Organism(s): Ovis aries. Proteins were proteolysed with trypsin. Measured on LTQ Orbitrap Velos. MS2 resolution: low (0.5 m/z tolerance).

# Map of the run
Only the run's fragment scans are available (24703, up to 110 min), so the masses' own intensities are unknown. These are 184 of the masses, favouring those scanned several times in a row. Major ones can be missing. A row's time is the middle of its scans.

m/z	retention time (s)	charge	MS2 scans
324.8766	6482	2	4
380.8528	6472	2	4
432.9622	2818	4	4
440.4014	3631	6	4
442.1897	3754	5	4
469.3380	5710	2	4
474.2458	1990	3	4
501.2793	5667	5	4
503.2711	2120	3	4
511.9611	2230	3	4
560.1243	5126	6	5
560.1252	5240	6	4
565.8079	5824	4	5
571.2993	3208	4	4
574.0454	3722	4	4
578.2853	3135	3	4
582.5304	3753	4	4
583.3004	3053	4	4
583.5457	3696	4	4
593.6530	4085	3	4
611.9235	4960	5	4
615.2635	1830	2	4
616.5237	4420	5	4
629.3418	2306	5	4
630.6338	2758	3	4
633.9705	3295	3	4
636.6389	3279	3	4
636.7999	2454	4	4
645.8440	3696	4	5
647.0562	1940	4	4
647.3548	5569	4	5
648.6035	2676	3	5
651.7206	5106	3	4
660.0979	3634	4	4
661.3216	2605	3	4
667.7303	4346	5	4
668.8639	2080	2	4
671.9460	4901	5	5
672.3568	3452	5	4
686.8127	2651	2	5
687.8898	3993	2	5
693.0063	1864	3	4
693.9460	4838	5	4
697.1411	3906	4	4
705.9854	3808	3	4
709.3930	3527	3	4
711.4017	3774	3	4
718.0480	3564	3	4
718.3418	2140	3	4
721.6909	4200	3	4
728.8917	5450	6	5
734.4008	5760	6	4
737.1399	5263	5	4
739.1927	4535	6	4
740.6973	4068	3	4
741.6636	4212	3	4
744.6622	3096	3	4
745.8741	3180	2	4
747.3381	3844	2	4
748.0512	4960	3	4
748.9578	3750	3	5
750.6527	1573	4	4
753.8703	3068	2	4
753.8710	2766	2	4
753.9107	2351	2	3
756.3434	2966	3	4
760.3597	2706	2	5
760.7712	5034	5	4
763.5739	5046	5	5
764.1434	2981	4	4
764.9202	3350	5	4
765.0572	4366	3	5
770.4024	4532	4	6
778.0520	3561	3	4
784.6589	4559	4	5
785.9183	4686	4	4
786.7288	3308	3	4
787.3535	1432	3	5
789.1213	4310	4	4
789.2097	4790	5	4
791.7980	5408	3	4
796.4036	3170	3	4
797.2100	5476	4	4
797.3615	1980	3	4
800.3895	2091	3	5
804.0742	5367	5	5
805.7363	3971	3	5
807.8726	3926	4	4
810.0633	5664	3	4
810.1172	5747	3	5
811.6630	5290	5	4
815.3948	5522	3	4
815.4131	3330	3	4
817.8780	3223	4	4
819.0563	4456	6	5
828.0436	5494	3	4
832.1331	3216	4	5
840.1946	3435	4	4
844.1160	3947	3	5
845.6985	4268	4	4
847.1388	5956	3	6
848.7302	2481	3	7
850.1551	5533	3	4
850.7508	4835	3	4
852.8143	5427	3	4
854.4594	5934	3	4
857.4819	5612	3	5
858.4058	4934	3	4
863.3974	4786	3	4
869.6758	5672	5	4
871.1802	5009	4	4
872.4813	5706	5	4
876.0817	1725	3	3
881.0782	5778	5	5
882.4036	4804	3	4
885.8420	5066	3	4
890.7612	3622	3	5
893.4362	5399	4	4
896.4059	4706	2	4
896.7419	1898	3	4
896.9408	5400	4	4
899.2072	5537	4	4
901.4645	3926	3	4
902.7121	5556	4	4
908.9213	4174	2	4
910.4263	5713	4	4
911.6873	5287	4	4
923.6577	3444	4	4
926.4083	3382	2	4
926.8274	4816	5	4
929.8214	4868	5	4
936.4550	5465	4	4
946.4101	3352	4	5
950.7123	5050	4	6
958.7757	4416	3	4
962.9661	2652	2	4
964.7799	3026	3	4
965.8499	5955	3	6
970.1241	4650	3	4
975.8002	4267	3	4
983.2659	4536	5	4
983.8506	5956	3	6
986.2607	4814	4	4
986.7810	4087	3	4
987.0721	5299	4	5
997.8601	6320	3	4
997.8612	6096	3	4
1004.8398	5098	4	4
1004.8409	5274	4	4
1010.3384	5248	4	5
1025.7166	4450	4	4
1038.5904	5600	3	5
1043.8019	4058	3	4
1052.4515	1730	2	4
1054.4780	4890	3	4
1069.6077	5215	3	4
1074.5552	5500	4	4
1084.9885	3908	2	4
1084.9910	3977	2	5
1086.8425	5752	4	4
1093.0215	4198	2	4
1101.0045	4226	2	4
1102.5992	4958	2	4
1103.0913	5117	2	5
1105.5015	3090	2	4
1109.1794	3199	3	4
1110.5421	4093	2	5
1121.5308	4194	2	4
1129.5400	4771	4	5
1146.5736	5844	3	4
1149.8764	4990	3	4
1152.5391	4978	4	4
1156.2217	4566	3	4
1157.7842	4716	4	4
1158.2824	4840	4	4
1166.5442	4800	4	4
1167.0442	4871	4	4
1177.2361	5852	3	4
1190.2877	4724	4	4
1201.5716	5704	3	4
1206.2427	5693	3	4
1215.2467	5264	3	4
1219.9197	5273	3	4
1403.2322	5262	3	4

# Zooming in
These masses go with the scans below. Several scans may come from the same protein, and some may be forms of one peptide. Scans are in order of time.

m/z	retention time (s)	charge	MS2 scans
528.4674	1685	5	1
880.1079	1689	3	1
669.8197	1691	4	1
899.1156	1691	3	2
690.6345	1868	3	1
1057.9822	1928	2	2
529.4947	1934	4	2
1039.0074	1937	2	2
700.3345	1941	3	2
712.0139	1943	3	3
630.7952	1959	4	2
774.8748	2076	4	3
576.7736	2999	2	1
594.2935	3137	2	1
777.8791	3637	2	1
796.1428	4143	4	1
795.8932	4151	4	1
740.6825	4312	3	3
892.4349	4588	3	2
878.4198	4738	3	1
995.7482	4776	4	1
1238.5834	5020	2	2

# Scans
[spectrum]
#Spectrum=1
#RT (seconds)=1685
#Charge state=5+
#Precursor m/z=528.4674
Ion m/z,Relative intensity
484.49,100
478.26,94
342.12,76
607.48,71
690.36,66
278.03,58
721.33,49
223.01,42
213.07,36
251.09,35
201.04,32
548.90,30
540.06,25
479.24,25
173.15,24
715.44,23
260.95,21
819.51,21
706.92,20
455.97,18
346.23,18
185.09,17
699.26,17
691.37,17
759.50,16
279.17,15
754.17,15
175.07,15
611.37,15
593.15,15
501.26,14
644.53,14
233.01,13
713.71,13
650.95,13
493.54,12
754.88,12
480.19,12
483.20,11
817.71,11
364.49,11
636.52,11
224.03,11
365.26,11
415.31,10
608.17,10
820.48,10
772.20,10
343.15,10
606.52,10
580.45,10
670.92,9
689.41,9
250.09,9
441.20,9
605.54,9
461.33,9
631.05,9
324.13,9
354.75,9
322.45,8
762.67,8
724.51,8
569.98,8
Explained peaks:
y1 +R 175.07
y4 +NYK 580.45
y8++ 484.49
y9++ +E 548.90
y16+++ 607.48
y19+++ +PDE 721.33
b2 +IS 201.04
b4 +YN 478.26
b6 +PD 690.36
b7 +E 819.51
b14++ 772.20
a2 173.15
b4 isotope 479.24
b6 isotope 691.37
b7 isotope 820.48
Putative IDs:
1. ISYNPDEPSKPSNIESATKNYKR - 99%
Source protein: Fibrinogen gamma chain (FGG, A0AC11BYL8)

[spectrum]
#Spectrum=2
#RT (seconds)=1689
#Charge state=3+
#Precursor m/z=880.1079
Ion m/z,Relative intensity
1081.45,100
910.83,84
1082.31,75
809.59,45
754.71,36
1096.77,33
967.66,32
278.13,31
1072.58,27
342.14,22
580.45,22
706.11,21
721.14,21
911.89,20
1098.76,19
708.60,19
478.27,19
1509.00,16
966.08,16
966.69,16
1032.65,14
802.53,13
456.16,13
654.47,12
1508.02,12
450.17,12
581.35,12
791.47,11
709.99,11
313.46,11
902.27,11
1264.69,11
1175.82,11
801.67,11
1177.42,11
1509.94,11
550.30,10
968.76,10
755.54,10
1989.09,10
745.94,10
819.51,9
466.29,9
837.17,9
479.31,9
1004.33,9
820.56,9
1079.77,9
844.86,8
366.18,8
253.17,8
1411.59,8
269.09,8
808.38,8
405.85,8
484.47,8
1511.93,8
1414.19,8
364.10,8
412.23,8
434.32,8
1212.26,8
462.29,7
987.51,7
The same neutral mass as scan 1, at another charge and at about the same time. The peaks in common include that scan's b4, b7, y4 and y8++.
Explained peaks:
y3 +YKR 466.29
y4 +N 580.45
y5 +K 708.60
y6 +T 809.59
y8 +SA 967.66
y8++ 484.47
y9 +E 1096.77
y12++ +SNI 706.11
y13 +P 1508.02
y13++ 754.71
y16++ +PSK 910.83
y18++ +DE 1032.65
y19++ +P 1081.45
b3 +ISY 364.10
b4 +N 478.27
b7 +PDE 819.51
y9-NH3 1079.77
b7-NH3 802.53
y6-H2O or a7 791.47
b18++ or y17-H2O++ 966.08
y8 isotope 968.76
Putative IDs:
1. ISYNPDEPSKPSNIESATKNYKR - 99%
Source protein: Fibrinogen gamma chain (FGG, A0AC11BYL8)

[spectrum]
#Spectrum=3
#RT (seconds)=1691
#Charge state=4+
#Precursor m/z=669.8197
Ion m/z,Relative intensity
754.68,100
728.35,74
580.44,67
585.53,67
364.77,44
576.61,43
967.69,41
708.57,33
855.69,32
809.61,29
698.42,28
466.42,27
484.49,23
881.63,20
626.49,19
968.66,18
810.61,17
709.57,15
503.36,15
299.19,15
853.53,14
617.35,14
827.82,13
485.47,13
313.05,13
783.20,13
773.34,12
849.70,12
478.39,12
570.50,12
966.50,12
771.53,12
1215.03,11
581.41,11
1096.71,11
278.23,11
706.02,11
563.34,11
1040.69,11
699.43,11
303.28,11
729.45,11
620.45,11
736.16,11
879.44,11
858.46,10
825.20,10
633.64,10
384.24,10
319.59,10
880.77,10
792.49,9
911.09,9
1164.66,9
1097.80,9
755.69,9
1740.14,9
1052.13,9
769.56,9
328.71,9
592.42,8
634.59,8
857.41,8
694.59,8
Relative to scan 2, this peptide measures about 37.95 Da heavier. Recurring here: scan 2's y4, y5, y6, y8, y8++, y9, y12++ and y13++. Moved by the same mass: scan 2's b7 to 857.41.
Explained peaks:
y2 +KR 303.28
y3 +Y 466.42
y4 +N 580.44
y5 +K 708.57
y6 +T 809.61
y7 +A 880.77
y8 +S 967.69
y8++ 484.49
y9 +E 1096.71
y12++ +SNI 706.02
y13++ +P 754.68
b4 478.39
b6 +PD[Cation:Ca] 728.35
b6++ 364.77
b7 +E 857.41
b10++ +PSK 585.53
b15++ 855.69
b21+++ or y6-NH3 792.49
y4 isotope 581.41
y5 isotope 709.57
b6 isotope 729.45
y6 isotope 810.61
y8 isotope 968.66
y9 isotope 1097.80
Putative IDs:
1. ISYNPDEPSKPSNIESATKNYKR, carrying a calcium ion in place of two protons (+37.947 Da) at an undetermined site - 90%
Source protein: Fibrinogen gamma chain (FGG, A0AC11BYL8)

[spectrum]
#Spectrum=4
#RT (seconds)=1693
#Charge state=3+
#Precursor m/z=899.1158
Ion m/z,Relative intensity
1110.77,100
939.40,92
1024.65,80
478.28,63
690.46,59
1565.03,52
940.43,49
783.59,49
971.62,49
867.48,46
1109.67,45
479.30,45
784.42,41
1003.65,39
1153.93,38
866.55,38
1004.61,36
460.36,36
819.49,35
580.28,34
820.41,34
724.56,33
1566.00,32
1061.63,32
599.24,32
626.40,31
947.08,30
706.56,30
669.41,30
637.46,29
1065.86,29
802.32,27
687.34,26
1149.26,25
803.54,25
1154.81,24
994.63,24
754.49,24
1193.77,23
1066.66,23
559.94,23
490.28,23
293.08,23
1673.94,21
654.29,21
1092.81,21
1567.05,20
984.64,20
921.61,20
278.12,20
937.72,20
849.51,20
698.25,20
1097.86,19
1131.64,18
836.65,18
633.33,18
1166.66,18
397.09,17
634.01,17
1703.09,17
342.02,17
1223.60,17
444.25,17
Explained peaks:
y4 580.28
y6 +TK[Carbamidomethyl] 866.55
y7 +A 937.72
y8 +S 1024.65
y9 +E 1153.93
y10++ +I 634.01
y12+++ +SN 490.28
y13 +P 1565.03
y16++ +PSK 939.40
y19++ +PDE 1109.67
y20++ +N 1166.66
b4 478.28
b6 +PD 690.46
b7 +E 819.49
b10 +PSK 1131.64
b15++ 836.65
y6-NH3 849.51
y17-H2O++ 994.63
b4-H2O 460.36
b7-NH3 802.32
b9 or y17++ 1003.65
y9 isotope 1154.81
y13 isotope 1566.00
Putative IDs:
1. ISYNPDEPSKPSNIESATK[Carbamidomethyl]NYKR - 40%
2. ISYNPDEPSKPSNIESATKNYK[Carbamidomethyl]R - 30%
Same sequence; the site is what is uncertain.
Source protein: Fibrinogen gamma chain (FGG, A0AC11BYL8), if the peptide is right

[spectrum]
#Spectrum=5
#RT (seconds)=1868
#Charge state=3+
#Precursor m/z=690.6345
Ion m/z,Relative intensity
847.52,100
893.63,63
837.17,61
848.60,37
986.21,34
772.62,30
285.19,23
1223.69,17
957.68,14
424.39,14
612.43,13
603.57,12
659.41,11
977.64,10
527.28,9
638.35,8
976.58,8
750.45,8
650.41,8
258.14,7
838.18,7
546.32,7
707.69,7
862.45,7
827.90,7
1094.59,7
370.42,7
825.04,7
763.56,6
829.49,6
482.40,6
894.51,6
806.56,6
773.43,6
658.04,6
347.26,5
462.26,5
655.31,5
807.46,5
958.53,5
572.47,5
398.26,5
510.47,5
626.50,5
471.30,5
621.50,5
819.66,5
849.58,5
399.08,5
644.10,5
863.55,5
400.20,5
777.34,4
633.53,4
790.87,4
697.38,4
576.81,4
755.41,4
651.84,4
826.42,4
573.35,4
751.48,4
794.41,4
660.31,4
Explained peaks:
y3 +TVK 347.26
y4 +D 462.26
y6 +C[Carbamidomethyl]Q 750.45
y7 +P 847.52
y7++ 424.39
y12++ 772.62
y13++ +E 837.17
y14++ +L 893.63
y15++ +Q 957.68
y16++ +G 986.21
b3 +VGQ 285.19
b4 +L 398.26
b5 +E 527.28
b10 1223.69
b10++ 612.43
b14++ 862.45
y5-H2O 572.47
y7-H2O 829.49
b6-H2O 638.35
b10-H2O++ 603.57
y6 isotope 751.48
y7 isotope 848.60
Putative IDs:
1. VGQLEEQC[Carbamidomethyl]QEPC[Carbamidomethyl]QDTVK + a sodium ion in place of a proton (+21.982 Da) (site open) - 90%
Source protein: Fibrinogen gamma chain (FGG, A0AC11BYL8)

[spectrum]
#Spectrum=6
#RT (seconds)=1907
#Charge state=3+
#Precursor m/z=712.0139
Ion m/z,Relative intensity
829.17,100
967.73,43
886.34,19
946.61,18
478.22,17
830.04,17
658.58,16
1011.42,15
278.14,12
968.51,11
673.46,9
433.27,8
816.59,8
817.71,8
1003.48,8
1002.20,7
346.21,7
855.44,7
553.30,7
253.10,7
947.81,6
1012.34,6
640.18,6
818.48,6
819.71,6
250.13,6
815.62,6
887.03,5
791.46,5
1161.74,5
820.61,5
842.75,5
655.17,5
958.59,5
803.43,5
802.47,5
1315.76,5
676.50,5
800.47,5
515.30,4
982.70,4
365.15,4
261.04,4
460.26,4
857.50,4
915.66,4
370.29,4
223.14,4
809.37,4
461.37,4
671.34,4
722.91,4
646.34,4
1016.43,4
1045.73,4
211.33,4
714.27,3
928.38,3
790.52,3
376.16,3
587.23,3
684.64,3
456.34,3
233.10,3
Explained peaks: no ion series assigned
Putative IDs: none found

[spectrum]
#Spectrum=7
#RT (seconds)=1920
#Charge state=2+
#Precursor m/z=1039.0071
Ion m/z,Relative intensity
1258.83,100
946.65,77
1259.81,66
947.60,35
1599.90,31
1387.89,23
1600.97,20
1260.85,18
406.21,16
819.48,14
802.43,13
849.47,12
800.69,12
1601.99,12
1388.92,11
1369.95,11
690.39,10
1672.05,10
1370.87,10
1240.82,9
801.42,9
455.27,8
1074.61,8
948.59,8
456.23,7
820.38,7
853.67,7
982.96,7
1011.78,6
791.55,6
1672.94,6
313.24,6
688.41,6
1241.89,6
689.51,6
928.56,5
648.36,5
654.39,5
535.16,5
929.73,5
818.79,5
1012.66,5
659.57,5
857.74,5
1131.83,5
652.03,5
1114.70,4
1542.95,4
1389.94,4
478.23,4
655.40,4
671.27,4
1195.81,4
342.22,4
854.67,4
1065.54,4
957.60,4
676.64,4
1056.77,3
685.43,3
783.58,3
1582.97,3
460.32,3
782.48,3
Relative to scan 1, the neutral mass is about 561.30 Da lighter. The peaks in common include that scan's b4, b6 and b7.
Explained peaks:
y4 406.21
y6 +IE 648.36
y8 +SN 849.47
y9 +P 946.65
y10 +K 1074.61
y12 +PS 1258.83
y13 +E 1387.89
y15 +PD 1599.90
y15++ 800.69
y16++ +N 857.74
b4 478.23
b6 +PD 690.39
b7 +E 819.48
b10 +PSK 1131.83
b14 1542.95
b15 +E 1672.05
y9-H2O 928.56
y10-H2O 1056.77
y12-H2O 1240.82
y13-H2O 1369.95
y15-NH3 1582.97
b4-H2O 460.32
b7-H2O 801.42
b7-NH3 802.43
b10-NH3 1114.70
b7 isotope 820.38
y9 isotope 947.60
y12 isotope 1259.81
y13-H2O isotope 1370.87
y13 isotope 1388.92
y15 isotope 1600.97
b15 isotope 1672.94
Putative IDs:
1. ISYNPDEPSKPSNIESATK - 99%
Source protein: Fibrinogen gamma chain (FGG, A0AC11BYL8)

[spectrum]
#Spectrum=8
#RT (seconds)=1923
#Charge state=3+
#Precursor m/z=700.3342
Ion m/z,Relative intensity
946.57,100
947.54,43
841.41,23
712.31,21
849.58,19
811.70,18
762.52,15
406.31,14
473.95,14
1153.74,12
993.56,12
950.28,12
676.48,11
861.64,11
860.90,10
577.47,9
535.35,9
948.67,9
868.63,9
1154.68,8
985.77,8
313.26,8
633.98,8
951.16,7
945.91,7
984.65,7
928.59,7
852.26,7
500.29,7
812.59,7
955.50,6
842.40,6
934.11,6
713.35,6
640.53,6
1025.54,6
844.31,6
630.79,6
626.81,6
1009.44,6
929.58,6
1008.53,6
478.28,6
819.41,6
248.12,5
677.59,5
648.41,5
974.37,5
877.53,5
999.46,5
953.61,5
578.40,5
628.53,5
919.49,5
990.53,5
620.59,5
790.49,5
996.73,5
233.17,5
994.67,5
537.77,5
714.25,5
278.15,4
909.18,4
Relative to scan 7, this peptide measures about 21.98 Da heavier. Shared peaks include scan 7's b4, y4, y6, y8 and y9. Shifted by that mass, divided by the ion's charge: that scan's b6 to 712.31, b7 to 841.41, y15++ to 811.70, y16++ to 868.63.
Explained peaks:
y4 406.31
y5 +E 535.35
y6 +I 648.41
y7 +N 762.52
y8 +S 849.58
y9 +P 946.57
y9++ 473.95
y10++ +K 537.77
y15++ 811.70
y16++ +N 868.63
y17++ +Y 950.28
y18++ +S 993.56
b4 478.28
b6 +PD[Cation:Na] 712.31
b7 +E 841.41
b9 +PS 1025.54
b10++ +K 577.47
y9-H2O 928.59
b6 isotope 713.35
b7 isotope 842.40
y9 isotope 947.54
Putative IDs:
1. ISYNPDEPSKPSNIESATK plus a sodium ion in place of a proton (+21.982 Da), site not determined - 90%
Source protein: Fibrinogen gamma chain (FGG, A0AC11BYL8)

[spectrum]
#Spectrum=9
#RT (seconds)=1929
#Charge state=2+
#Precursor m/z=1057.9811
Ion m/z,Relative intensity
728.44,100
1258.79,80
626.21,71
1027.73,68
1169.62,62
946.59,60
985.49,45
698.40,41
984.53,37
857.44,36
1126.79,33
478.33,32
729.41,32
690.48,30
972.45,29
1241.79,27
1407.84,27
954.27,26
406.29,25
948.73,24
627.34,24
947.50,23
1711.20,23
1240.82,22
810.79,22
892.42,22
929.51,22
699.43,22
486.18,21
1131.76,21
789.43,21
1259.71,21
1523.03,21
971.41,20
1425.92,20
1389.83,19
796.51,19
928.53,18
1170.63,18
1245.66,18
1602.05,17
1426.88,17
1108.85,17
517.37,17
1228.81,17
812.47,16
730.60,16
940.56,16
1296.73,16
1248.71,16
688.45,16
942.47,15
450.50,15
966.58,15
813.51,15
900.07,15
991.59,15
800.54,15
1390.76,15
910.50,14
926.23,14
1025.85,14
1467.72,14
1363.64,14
Explained peaks:
y4 406.29
y9 946.59
y12 +PSK 1258.79
b4 478.33
b6 +PD[Cation:Ca] 728.44
b7 +E 857.44
b10 +PSK 1169.62
b13 +PSN 1467.72
y5-H2O 517.37
y12-NH3 1241.79
b11-H2O 1248.71
b6 isotope 729.41
y9 isotope 947.50
b10 isotope 1170.63
y12 isotope 1259.71
Putative IDs:
1. ISYNPDEPSKPSNIESATK plus a calcium ion in place of two protons (+37.947 Da), site not determined - 40%
Source protein: Fibrinogen gamma chain (FGG, A0AC11BYL8), if the peptide is right

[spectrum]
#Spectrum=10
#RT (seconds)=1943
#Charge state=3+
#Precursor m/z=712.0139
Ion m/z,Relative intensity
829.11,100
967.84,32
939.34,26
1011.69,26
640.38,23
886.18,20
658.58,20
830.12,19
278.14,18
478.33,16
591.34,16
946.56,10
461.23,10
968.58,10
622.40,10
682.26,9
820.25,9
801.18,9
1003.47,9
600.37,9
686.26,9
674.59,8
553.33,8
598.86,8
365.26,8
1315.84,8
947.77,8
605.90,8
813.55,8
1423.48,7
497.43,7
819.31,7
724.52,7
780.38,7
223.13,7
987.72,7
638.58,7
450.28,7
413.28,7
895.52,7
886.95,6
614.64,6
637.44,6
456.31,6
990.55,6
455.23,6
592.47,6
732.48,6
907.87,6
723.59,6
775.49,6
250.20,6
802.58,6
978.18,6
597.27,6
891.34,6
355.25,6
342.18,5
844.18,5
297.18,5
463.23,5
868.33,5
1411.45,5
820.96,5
Explained peaks:
y9 946.56
y12 +PSK[Carbamidomethyl] 1315.84
y12++ 658.58
y14++ +DE 780.38
y15++ +P 829.11
y15+++ 553.33
y16++ +N 886.18
y16+++ 591.34
y17++ +Y 967.84
y18+++ +S 674.59
b4 478.33
b7 +PDE 819.31
b9 +PS 1003.47
y15-H2O++ 820.25
b4-NH3 461.23
Putative IDs:
1. ISYNPDEPSK[Carbamidomethyl]PSNIESATK - 45%
2. ISYNPDEPSKPSNIESATK[Carbamidomethyl] - 20%
3. ISYNPDEPSKPSNIE[Carbamidomethyl]SATK - 5%
Same sequence; the site is what is uncertain.
Source protein: Fibrinogen gamma chain (FGG, A0AC11BYL8), if the peptide is right

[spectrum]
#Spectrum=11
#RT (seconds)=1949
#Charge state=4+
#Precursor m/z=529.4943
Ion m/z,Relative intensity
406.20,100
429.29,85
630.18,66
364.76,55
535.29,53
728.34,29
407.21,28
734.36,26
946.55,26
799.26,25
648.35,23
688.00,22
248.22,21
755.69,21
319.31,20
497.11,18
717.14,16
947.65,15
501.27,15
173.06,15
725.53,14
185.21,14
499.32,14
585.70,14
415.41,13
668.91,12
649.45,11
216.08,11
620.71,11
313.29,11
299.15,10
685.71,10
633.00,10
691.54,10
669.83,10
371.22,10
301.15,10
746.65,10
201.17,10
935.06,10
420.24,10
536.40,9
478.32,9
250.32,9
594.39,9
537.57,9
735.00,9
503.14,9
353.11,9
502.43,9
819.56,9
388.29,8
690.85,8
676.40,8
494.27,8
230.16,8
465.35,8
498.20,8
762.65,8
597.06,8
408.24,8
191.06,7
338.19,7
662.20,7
Against scan 7, the neutral mass is about 37.95 Da heavier. Shared peaks include scan 7's b4, y4, y6 and y9. Shifted by that mass, divided by the ion's charge: that scan's b6 to 728.34, y15++ to 819.56.
Explained peaks:
y2 +TK 248.22
y3 +A 319.31
y4 +S 406.20
y5 +E 535.29
y6 +I 648.35
y9 +PSN 946.55
y12++ +PSK 630.18
y15++ +PD[Cation:Ca]E 819.56
b2 +IS 201.17
b4 +YN 478.32
b6 +PD[Cation:Ca] 728.34
b6++ 364.76
b7++ +E 429.29
b13++ 734.36
y2-H2O 230.16
b13-H2O++ 725.53
y4-H2O or y11+++ 388.29
y4 isotope 407.21
y5 isotope 536.40
y6 isotope 649.45
y9 isotope 947.65
Putative IDs:
1. ISYNPDEPSKPSNIESATK with a calcium ion in place of two protons (+37.947 Da); the site is not settled - 90%
Source protein: Fibrinogen gamma chain (FGG, A0AC11BYL8)

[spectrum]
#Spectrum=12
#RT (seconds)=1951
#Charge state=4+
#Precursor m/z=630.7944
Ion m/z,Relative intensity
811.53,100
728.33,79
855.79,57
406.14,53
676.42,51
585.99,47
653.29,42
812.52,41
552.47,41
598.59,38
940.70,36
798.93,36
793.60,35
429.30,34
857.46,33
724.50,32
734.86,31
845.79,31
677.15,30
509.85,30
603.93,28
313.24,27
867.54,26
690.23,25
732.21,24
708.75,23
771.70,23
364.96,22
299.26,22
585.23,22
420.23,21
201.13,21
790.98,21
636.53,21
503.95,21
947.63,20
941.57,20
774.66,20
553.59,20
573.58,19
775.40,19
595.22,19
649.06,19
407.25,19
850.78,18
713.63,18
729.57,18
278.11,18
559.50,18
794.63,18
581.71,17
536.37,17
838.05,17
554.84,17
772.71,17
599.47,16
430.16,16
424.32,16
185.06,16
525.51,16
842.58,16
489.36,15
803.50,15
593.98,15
Compared with scan 3, this peptide measures about 156.10 Da lighter. Recurring here: scan 3's b6, b7 and b15++. Shifted by that mass: scan 3's y4 to 424.32 (y3 here), y5 to 552.47 (y4 here), y6 to 653.29 (y5 here), y7 to 724.50 (y6 here), y8 to 811.53 (y7 here).
Explained peaks:
y3 +NYK 424.32
y4 +K 552.47
y5 +T 653.29
y6 +A 724.50
y7 +S 811.53
y8 +E 940.70
y12++ 676.42
y16+++ 598.59
b2 +IS 201.13
b6 728.33
b7 +E 857.46
b14++ 790.98
b15++ +E 855.79
y4 isotope 553.59
y7 isotope 812.52
y8 isotope 941.57
Putative IDs:
1. ISYNPDEPSKPSNIESATKNYK + a calcium ion in place of two protons (+37.947 Da) (site open) - 90%
Source protein: Fibrinogen gamma chain (FGG, A0AC11BYL8)

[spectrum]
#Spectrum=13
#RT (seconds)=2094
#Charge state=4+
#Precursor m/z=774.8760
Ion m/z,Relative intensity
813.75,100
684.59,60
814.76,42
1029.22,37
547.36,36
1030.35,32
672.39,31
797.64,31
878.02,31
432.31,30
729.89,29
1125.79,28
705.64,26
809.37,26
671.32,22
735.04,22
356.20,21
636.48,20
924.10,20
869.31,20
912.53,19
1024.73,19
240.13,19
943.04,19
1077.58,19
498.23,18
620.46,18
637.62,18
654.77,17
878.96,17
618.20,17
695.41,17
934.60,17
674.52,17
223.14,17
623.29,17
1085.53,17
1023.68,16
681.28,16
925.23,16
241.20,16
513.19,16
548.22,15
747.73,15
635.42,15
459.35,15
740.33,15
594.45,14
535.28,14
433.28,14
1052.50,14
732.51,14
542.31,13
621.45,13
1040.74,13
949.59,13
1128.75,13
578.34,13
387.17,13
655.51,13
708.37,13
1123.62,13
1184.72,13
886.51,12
Explained peaks: no ion series assigned
Putative IDs: not identified

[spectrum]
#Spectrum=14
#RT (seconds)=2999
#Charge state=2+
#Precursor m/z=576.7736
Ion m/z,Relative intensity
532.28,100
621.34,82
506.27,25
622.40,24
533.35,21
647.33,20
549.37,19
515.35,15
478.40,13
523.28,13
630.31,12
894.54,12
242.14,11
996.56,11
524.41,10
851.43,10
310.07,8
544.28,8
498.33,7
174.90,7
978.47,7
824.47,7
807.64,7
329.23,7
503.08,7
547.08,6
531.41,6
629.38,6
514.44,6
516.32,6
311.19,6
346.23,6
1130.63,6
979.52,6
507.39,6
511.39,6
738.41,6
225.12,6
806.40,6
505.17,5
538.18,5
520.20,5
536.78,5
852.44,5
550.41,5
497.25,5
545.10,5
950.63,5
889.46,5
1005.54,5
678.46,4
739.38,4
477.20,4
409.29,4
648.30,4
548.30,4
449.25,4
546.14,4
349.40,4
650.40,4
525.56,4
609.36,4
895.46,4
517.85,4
Explained peaks:
y3 +NGR 346.23
y4 +W 532.28
y5 +D 647.33
b2 +IQ 242.14
b4 +LE[Cation:Na] 506.27
b5 +D 621.34
b8 +WNG 978.47
y3-NH3 329.23
y4-NH3 515.35
y5-H2O 629.38
y5-NH3 630.31
b2-NH3 225.12
b4 isotope 507.39
y4-NH3 isotope 516.32
y4 isotope 533.35
b5 isotope 622.40
y5 isotope 648.30
Putative IDs:
1. IQLEDWNGR + a sodium ion in place of a proton (+21.982 Da) (site open) - 90%
Source protein: Fibrinogen gamma chain (FGG, A0AC11BYL8)

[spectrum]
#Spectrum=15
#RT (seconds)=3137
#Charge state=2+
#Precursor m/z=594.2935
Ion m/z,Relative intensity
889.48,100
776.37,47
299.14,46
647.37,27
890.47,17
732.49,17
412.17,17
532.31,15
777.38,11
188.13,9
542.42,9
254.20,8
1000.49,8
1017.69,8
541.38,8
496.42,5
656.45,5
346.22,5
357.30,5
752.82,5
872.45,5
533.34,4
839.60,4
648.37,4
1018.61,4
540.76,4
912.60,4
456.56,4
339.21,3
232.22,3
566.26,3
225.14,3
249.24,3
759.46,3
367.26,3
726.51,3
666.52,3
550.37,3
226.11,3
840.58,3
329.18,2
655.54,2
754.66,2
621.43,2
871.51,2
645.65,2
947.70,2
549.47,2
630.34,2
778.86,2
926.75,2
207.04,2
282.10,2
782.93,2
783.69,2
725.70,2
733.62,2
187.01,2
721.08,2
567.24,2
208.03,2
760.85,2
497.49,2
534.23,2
Relative to scan 14, this peptide measures about 35.04 Da heavier. Recurring here: that scan's y3, y4 and y5. Moved by the same mass: that scan's b4 to 541.38, b5 to 656.45.
Explained peaks:
y2 +GR 232.22
y3 +N 346.22
y4 +W 532.31
y5 +D 647.37
y6 +E 776.37
y7 +L 889.48
b2 +[Carbamidomethyl]-IQ 299.14
b3 +L 412.17
b4 +E 541.38
b5 +D 656.45
y3-NH3 329.18
y5-NH3 630.34
y7-H2O 871.51
y7-NH3 872.45
y8-NH3 1000.49
y4 isotope 533.34
y5 isotope 648.37
y6 isotope 777.38
y7 isotope 890.47
Putative IDs:
1. [Carbamidomethyl]-IQLEDWNGR - 85%
Source protein: Fibrinogen gamma chain (FGG, A0AC11BYL8)

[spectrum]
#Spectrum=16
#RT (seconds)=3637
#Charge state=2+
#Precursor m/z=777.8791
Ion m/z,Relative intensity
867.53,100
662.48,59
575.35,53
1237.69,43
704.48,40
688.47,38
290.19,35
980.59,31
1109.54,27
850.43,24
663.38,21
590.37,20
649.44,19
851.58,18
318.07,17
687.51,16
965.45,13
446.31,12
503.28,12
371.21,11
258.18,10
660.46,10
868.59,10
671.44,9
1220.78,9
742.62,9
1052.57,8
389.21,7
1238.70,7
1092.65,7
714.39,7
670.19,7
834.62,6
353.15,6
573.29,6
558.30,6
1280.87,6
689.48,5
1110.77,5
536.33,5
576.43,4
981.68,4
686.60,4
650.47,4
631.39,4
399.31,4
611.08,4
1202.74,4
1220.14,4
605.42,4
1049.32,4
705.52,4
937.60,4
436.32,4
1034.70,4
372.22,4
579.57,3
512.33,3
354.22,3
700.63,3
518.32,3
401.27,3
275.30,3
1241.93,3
Explained peaks:
y2 +QK 275.30
y3 +N 389.21
y4 +N 503.28
y5 +S 590.37
y6 +N 704.48
y7 +Y 867.53
y8 +I 980.59
y9 +E 1109.54
y10 +Q 1237.69
b2 +[Carbamidomethyl]-FL 318.07
b3 +Q 446.31
b4 +E 575.35
b5 +I 688.47
b7 +YN 965.45
b8 +S 1052.57
y2-NH3 258.18
y3-H2O 371.21
y5-NH3 573.29
y7-NH3 850.43
y9-NH3 1092.65
b4-NH3 558.30
b5-NH3 671.44
b6-NH3 834.62
b8-H2O 1034.70
a2 290.19
a5 660.46
a7 937.60
b4 isotope 576.43
b5 isotope 689.48
y6 isotope 705.52
y7 isotope 868.59
y8 isotope 981.68
y10 isotope 1238.70
Putative IDs:
1. [Carbamidomethyl]-FLQEIYNSNNQK - 75%
Source protein: Fibrinogen gamma chain (FGG, A0AC11BYL8), if the peptide is right

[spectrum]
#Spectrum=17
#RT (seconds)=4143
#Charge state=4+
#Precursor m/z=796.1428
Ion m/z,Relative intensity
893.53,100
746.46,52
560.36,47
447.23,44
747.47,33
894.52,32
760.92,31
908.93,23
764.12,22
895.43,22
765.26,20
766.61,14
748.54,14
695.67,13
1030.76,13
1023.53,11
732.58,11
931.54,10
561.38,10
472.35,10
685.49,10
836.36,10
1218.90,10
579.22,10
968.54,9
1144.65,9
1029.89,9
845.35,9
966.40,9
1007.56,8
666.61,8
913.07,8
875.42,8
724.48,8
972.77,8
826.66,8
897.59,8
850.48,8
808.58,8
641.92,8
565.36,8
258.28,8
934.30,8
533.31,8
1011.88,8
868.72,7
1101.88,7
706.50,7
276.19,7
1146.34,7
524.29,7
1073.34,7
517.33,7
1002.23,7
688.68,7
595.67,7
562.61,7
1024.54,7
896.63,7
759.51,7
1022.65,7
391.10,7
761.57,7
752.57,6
Explained peaks:
y2 +EK 276.19
y4 +GN 447.23
y5 +L 560.36
y6 +W 746.46
y7 +F 893.53
y8 +E 1022.65
b14++ 845.35
b17++ +PTG 972.77
b18++ +N 1029.89
b20++ +TE 1144.65
b24+++ 931.54
y2-H2O 258.28
y7-H2O 875.42
b4-H2O 524.29
y5 isotope 561.38
y6 isotope 747.47
y7 isotope 894.52
Putative IDs:
1. KNWIQYKEGFGHLSPTGNTEFWLGNEK picked at isotope +1 - 45%
2. KNWIQYKEGFGHLSPTGN[Deamidated]TEFWLGNEK - 20%
3. KN[Deamidated]WIQYKEGFGHLSPTGNTEFWLGNEK - 10%
Source protein: Fibrinogen gamma chain (FGG, A0AC11BYL8), if the peptide is right

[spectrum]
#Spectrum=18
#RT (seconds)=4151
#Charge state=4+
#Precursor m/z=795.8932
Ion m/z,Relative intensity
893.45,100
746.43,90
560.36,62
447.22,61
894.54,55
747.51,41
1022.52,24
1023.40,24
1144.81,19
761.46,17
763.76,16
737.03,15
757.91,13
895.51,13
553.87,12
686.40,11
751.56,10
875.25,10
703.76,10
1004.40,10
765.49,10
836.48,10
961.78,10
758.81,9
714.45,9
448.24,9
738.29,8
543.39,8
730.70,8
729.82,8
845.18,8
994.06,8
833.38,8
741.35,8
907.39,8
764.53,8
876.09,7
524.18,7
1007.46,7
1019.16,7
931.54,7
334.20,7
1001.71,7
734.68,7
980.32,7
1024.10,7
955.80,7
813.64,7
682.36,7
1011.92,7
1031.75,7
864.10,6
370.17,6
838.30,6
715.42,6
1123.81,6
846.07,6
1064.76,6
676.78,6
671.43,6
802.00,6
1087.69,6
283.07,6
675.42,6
Explained peaks:
y4 447.22
y5 +L 560.36
y6 +W 746.43
y7 +F 893.45
y8 +E 1022.52
b6 833.38
b14++ 845.18
b20++ 1144.81
b20+++ 763.76
y5-NH3 543.39
y4 isotope 448.24
y6 isotope 747.51
y7 isotope 894.54
Putative IDs:
1. KNWIQYKEGFGHLSPTGNTEFWLGNEK - 98%
Source protein: Fibrinogen gamma chain (FGG, A0AC11BYL8)

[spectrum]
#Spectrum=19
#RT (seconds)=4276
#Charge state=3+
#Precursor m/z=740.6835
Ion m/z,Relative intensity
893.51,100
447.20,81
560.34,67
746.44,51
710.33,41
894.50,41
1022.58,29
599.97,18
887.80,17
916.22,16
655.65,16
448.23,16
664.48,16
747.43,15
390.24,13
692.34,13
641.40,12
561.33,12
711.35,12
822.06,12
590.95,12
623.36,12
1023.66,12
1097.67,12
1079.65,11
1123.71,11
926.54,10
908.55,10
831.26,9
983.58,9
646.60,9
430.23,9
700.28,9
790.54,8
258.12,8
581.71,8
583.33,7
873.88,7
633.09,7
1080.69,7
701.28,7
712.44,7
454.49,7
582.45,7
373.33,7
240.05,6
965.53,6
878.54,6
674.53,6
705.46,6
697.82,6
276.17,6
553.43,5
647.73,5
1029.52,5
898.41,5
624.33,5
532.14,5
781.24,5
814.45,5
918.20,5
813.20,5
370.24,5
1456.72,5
Against scan 18, this peptide measures about 960.52 Da lighter. The peaks in common include scan 18's y4, y5, y6, y7 and y8. Shifted by that mass, divided by the ion's charge: scan 18's b20++ to 664.48 (b13++ here).
Explained peaks:
y2 +EK 276.17
y3 +N 390.24
y4 +G 447.20
y5 +L 560.34
y6 +W 746.44
y7 +F 893.51
y8 +E 1022.58
y9 +T 1123.71
y14++ 790.54
b6 641.40
b9 +SPT 926.54
b10 +G 983.58
b11 +N 1097.67
b12++ +T 599.97
b13++ +E 664.48
b15++ +FW 831.26
b16++ +L 887.80
b17++ +G 916.22
y2-H2O 258.12
y4-NH3 430.23
b6-H2O 623.36
b7-H2O 710.33
b9-H2O 908.55
b10-H2O 965.53
b12-H2O++ 590.95
b14-H2O 1456.72
b15-H2O++ 822.06
b16-H2O++ 878.54
y4 isotope 448.23
y5 isotope 561.33
b6-H2O isotope 624.33
b7-H2O isotope 711.35
y6 isotope 747.43
y7 isotope 894.50
y8 isotope 1023.66
Putative IDs:
1. EGFGHLSPTGNTEFWLGNEK - 99%
Source protein: Fibrinogen gamma chain (FGG, A0AC11BYL8)

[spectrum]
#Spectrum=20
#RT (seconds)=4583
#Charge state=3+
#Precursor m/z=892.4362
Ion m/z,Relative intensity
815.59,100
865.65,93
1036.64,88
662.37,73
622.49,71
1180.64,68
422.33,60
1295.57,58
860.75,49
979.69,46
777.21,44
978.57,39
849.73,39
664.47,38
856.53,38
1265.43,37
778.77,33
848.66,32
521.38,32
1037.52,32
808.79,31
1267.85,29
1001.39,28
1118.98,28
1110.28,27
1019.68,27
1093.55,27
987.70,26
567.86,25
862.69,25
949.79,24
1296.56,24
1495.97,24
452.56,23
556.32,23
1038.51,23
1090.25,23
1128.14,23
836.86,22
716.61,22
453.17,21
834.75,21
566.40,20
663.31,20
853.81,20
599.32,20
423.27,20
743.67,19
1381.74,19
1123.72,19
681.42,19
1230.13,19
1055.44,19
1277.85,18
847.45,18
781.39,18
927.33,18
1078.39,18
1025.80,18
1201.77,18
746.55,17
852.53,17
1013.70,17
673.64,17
Explained peaks:
y3 +FQK 422.33
y4 +V 521.38
y5 +T 622.49
y6 +W 808.79
y7 +G 865.65
y8 +N 979.69
y9 +G 1036.64
y10 +S 1123.72
y11 +G 1180.64
y12 +D 1295.57
y15++ +C[Carbamidomethyl]EI 849.73
b6 716.61
b7 +V 815.59
b8 +Y 978.57
b10 +C[Carbamidomethyl]E 1267.85
b12 +ID 1495.97
b13++ +G 777.21
b19++ 1078.39
b22++ +VFQ 1265.43
y3 isotope 423.27
y9 isotope 1037.52
y12 isotope 1296.56
Putative IDs:
1. AKQQFLVYC[Carbamidomethyl]EIDGSGNGWTVFQK - 99%
Source protein: Fibrinogen gamma chain (FGG, A0AC11BYL8)

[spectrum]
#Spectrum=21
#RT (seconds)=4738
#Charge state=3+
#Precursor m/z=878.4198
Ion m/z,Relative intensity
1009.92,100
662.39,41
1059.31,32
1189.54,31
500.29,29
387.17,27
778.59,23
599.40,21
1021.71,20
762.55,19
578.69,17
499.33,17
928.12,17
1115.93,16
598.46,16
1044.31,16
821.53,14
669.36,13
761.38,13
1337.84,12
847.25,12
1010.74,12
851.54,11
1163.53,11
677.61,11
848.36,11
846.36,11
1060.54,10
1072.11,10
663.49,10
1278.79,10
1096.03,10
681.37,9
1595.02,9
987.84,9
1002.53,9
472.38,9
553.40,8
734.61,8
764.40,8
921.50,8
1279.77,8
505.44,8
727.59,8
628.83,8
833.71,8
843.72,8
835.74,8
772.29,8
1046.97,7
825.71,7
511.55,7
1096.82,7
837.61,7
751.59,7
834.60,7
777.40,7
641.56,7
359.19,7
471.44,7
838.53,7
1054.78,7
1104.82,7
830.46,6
Explained peaks:
y6 778.59
y8 +GW 1021.71
y8++ 511.55
y12 1337.84
y12++ 669.36
y16++ 928.12
y17++ +Y 1009.92
y18++ +V 1059.31
y19++ +L 1115.93
y20++ +F 1189.54
b15++ 835.74
b4-H2O 499.33
b5-H2O 598.46
b5-NH3 599.40
b6-NH3 762.55
b7-H2O 921.50
b10-H2O 1278.79
a6 751.59
y5 or b11++ 677.61
b10-H2O isotope 1279.77
Putative IDs:
1. QQFLVYC[Carbamidomethyl]EIDGSGN[Deamidated]GWTVFQKR - 95%
Source protein: Fibrinogen gamma chain (FGG, A0AC11BYL8)

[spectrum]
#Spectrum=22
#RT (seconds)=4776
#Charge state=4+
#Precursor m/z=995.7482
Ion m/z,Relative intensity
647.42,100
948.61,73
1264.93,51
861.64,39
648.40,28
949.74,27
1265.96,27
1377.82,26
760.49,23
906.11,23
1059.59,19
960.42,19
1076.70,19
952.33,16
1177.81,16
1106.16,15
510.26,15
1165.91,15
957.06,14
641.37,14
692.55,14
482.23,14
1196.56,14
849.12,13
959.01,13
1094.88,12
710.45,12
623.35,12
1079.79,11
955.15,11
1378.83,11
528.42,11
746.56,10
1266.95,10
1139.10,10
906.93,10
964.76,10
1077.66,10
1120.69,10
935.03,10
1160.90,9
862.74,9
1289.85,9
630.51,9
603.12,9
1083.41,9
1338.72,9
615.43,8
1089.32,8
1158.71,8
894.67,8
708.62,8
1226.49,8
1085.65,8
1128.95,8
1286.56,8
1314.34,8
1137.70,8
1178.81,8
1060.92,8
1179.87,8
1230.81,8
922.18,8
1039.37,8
Explained peaks:
y5 647.42
y6 +I 760.49
y7 +T 861.64
y8 +S 948.61
y9 +Q 1076.70
y10 +T 1177.81
y11 +S 1264.93
y12 +I 1377.82
b20++ 1120.69
b17++ or y16++ 935.03
y5 isotope 648.40
y7 isotope 862.74
y8 isotope 949.74
y9 isotope 1077.66
y10 isotope 1178.81
y11 isotope 1265.96
y12 isotope 1378.83
Putative IDs:
1. EGFGHLSPTGNTEFWLGNEKIHLISTQSTIPYVLR with a potassium ion in place of a proton (+37.956 Da); the site is not settled - 40%
Source protein: Fibrinogen gamma chain (FGG, A0AC11BYL8), if the peptide is right

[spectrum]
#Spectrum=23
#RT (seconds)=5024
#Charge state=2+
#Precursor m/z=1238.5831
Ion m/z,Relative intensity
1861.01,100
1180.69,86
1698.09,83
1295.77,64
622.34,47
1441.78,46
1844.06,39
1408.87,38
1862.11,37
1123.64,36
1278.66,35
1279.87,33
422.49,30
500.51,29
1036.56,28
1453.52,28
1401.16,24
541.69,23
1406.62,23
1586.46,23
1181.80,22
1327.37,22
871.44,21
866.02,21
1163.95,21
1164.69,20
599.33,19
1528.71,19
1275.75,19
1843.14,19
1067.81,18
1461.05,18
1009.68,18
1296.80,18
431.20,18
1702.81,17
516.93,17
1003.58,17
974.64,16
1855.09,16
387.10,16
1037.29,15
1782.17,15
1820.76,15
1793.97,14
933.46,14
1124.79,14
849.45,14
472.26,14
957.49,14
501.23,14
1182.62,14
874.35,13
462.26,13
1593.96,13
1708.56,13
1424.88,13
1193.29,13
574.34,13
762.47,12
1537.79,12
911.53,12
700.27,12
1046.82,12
Compared with scan 20, this peptide measures about 199.14 Da lighter. Recurring here: that scan's y3, y5, y9, y10, y11, y12 and y15++.
Explained peaks:
y3 +FQK 422.49
y5 +TV 622.34
y9 1036.56
y10 +S 1123.64
y11 +G 1180.69
y12 +D 1295.77
y13 +I 1408.87
y14 +E 1537.79
y15 +C[Carbamidomethyl] 1698.09
y15++ 849.45
y16 +Y 1861.01
y18++ +LV 1037.29
b16 1855.09
b4-NH3 500.51
b5-NH3 599.33
b6-NH3 762.47
b9-NH3 1164.69
b14-H2O 1593.96
a7 911.53
b10-H2O or y12-NH3 1278.66
y10 isotope 1124.79
y16 isotope 1862.11
Putative IDs:
1. QQFLVYC[Carbamidomethyl]EIDGSGNGWTVFQK - 99%
Source protein: Fibrinogen gamma chain (FGG, A0AC11BYL8)

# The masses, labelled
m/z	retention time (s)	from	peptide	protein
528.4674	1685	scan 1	ISYNPDEPSKPSNIESATKNYKR	FGG
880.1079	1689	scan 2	ISYNPDEPSKPSNIESATKNYKR	FGG
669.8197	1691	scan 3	ISYNPDEPSKPSNIESATKNYKR with a calcium ion in place of two protons (+37.947 Da); the site is not settled	FGG
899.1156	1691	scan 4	ISYNPDEPSKPSNIESATK[Carbamidomethyl]NYKR (only a guess)	FGG, if the peptide is right
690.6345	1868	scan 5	VGQLEEQC[Carbamidomethyl]QEPC[Carbamidomethyl]QDTVK, carrying a sodium ion in place of a proton (+21.982 Da) at an undetermined site	FGG
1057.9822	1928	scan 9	ISYNPDEPSKPSNIESATK, carrying a calcium ion in place of two protons (+37.947 Da) at an undetermined site (only a guess)	FGG, if the peptide is right
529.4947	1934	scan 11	ISYNPDEPSKPSNIESATK + a calcium ion in place of two protons (+37.947 Da) (site open)	FGG
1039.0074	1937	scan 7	ISYNPDEPSKPSNIESATK	FGG
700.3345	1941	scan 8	ISYNPDEPSKPSNIESATK with a sodium ion in place of a proton (+21.982 Da) (unlocalised)	FGG
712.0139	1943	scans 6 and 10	ISYNPDEPSK[Carbamidomethyl]PSNIESATK (only a guess)	FGG, if the peptide is right
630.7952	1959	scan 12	ISYNPDEPSKPSNIESATKNYK plus a calcium ion in place of two protons (+37.947 Da), site not determined	FGG
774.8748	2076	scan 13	unknown	-
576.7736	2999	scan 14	IQLEDWNGR and a sodium ion in place of a proton (+21.982 Da), position not fixed by the fragments	FGG
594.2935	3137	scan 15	[Carbamidomethyl]-IQLEDWNGR	FGG
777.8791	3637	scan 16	[Carbamidomethyl]-FLQEIYNSNNQK (uncertain)	FGG, if the peptide is right
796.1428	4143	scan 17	KNWIQYKEGFGHLSPTGNTEFWLGNEK picked at isotope +1 (only a guess)	FGG, if the peptide is right
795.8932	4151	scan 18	KNWIQYKEGFGHLSPTGNTEFWLGNEK	FGG
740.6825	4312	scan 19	EGFGHLSPTGNTEFWLGNEK	FGG
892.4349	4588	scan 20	AKQQFLVYC[Carbamidomethyl]EIDGSGNGWTVFQK	FGG
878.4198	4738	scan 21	QQFLVYC[Carbamidomethyl]EIDGSGN[Deamidated]GWTVFQKR	FGG
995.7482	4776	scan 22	EGFGHLSPTGNTEFWLGNEKIHLISTQSTIPYVLR and a potassium ion in place of a proton (+37.956 Da), position not fixed by the fragments (only a guess)	FGG, if the peptide is right
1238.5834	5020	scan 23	QQFLVYC[Carbamidomethyl]EIDGSGNGWTVFQK	FGG

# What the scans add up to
- Scans 1, 2, 3, 5, 7, 8, 11, 12, 14, 15, 18, 19, 20, 21 and 23: 10 peptides of Fibrinogen gamma chain (FGG, A0AC11BYL8). These scans cover residues 90-112, 152-168, 198-221, 230-256 and 272-280 of its 434 residues. Scans 4, 9, 10, 16, 17 and 22 may belong here too.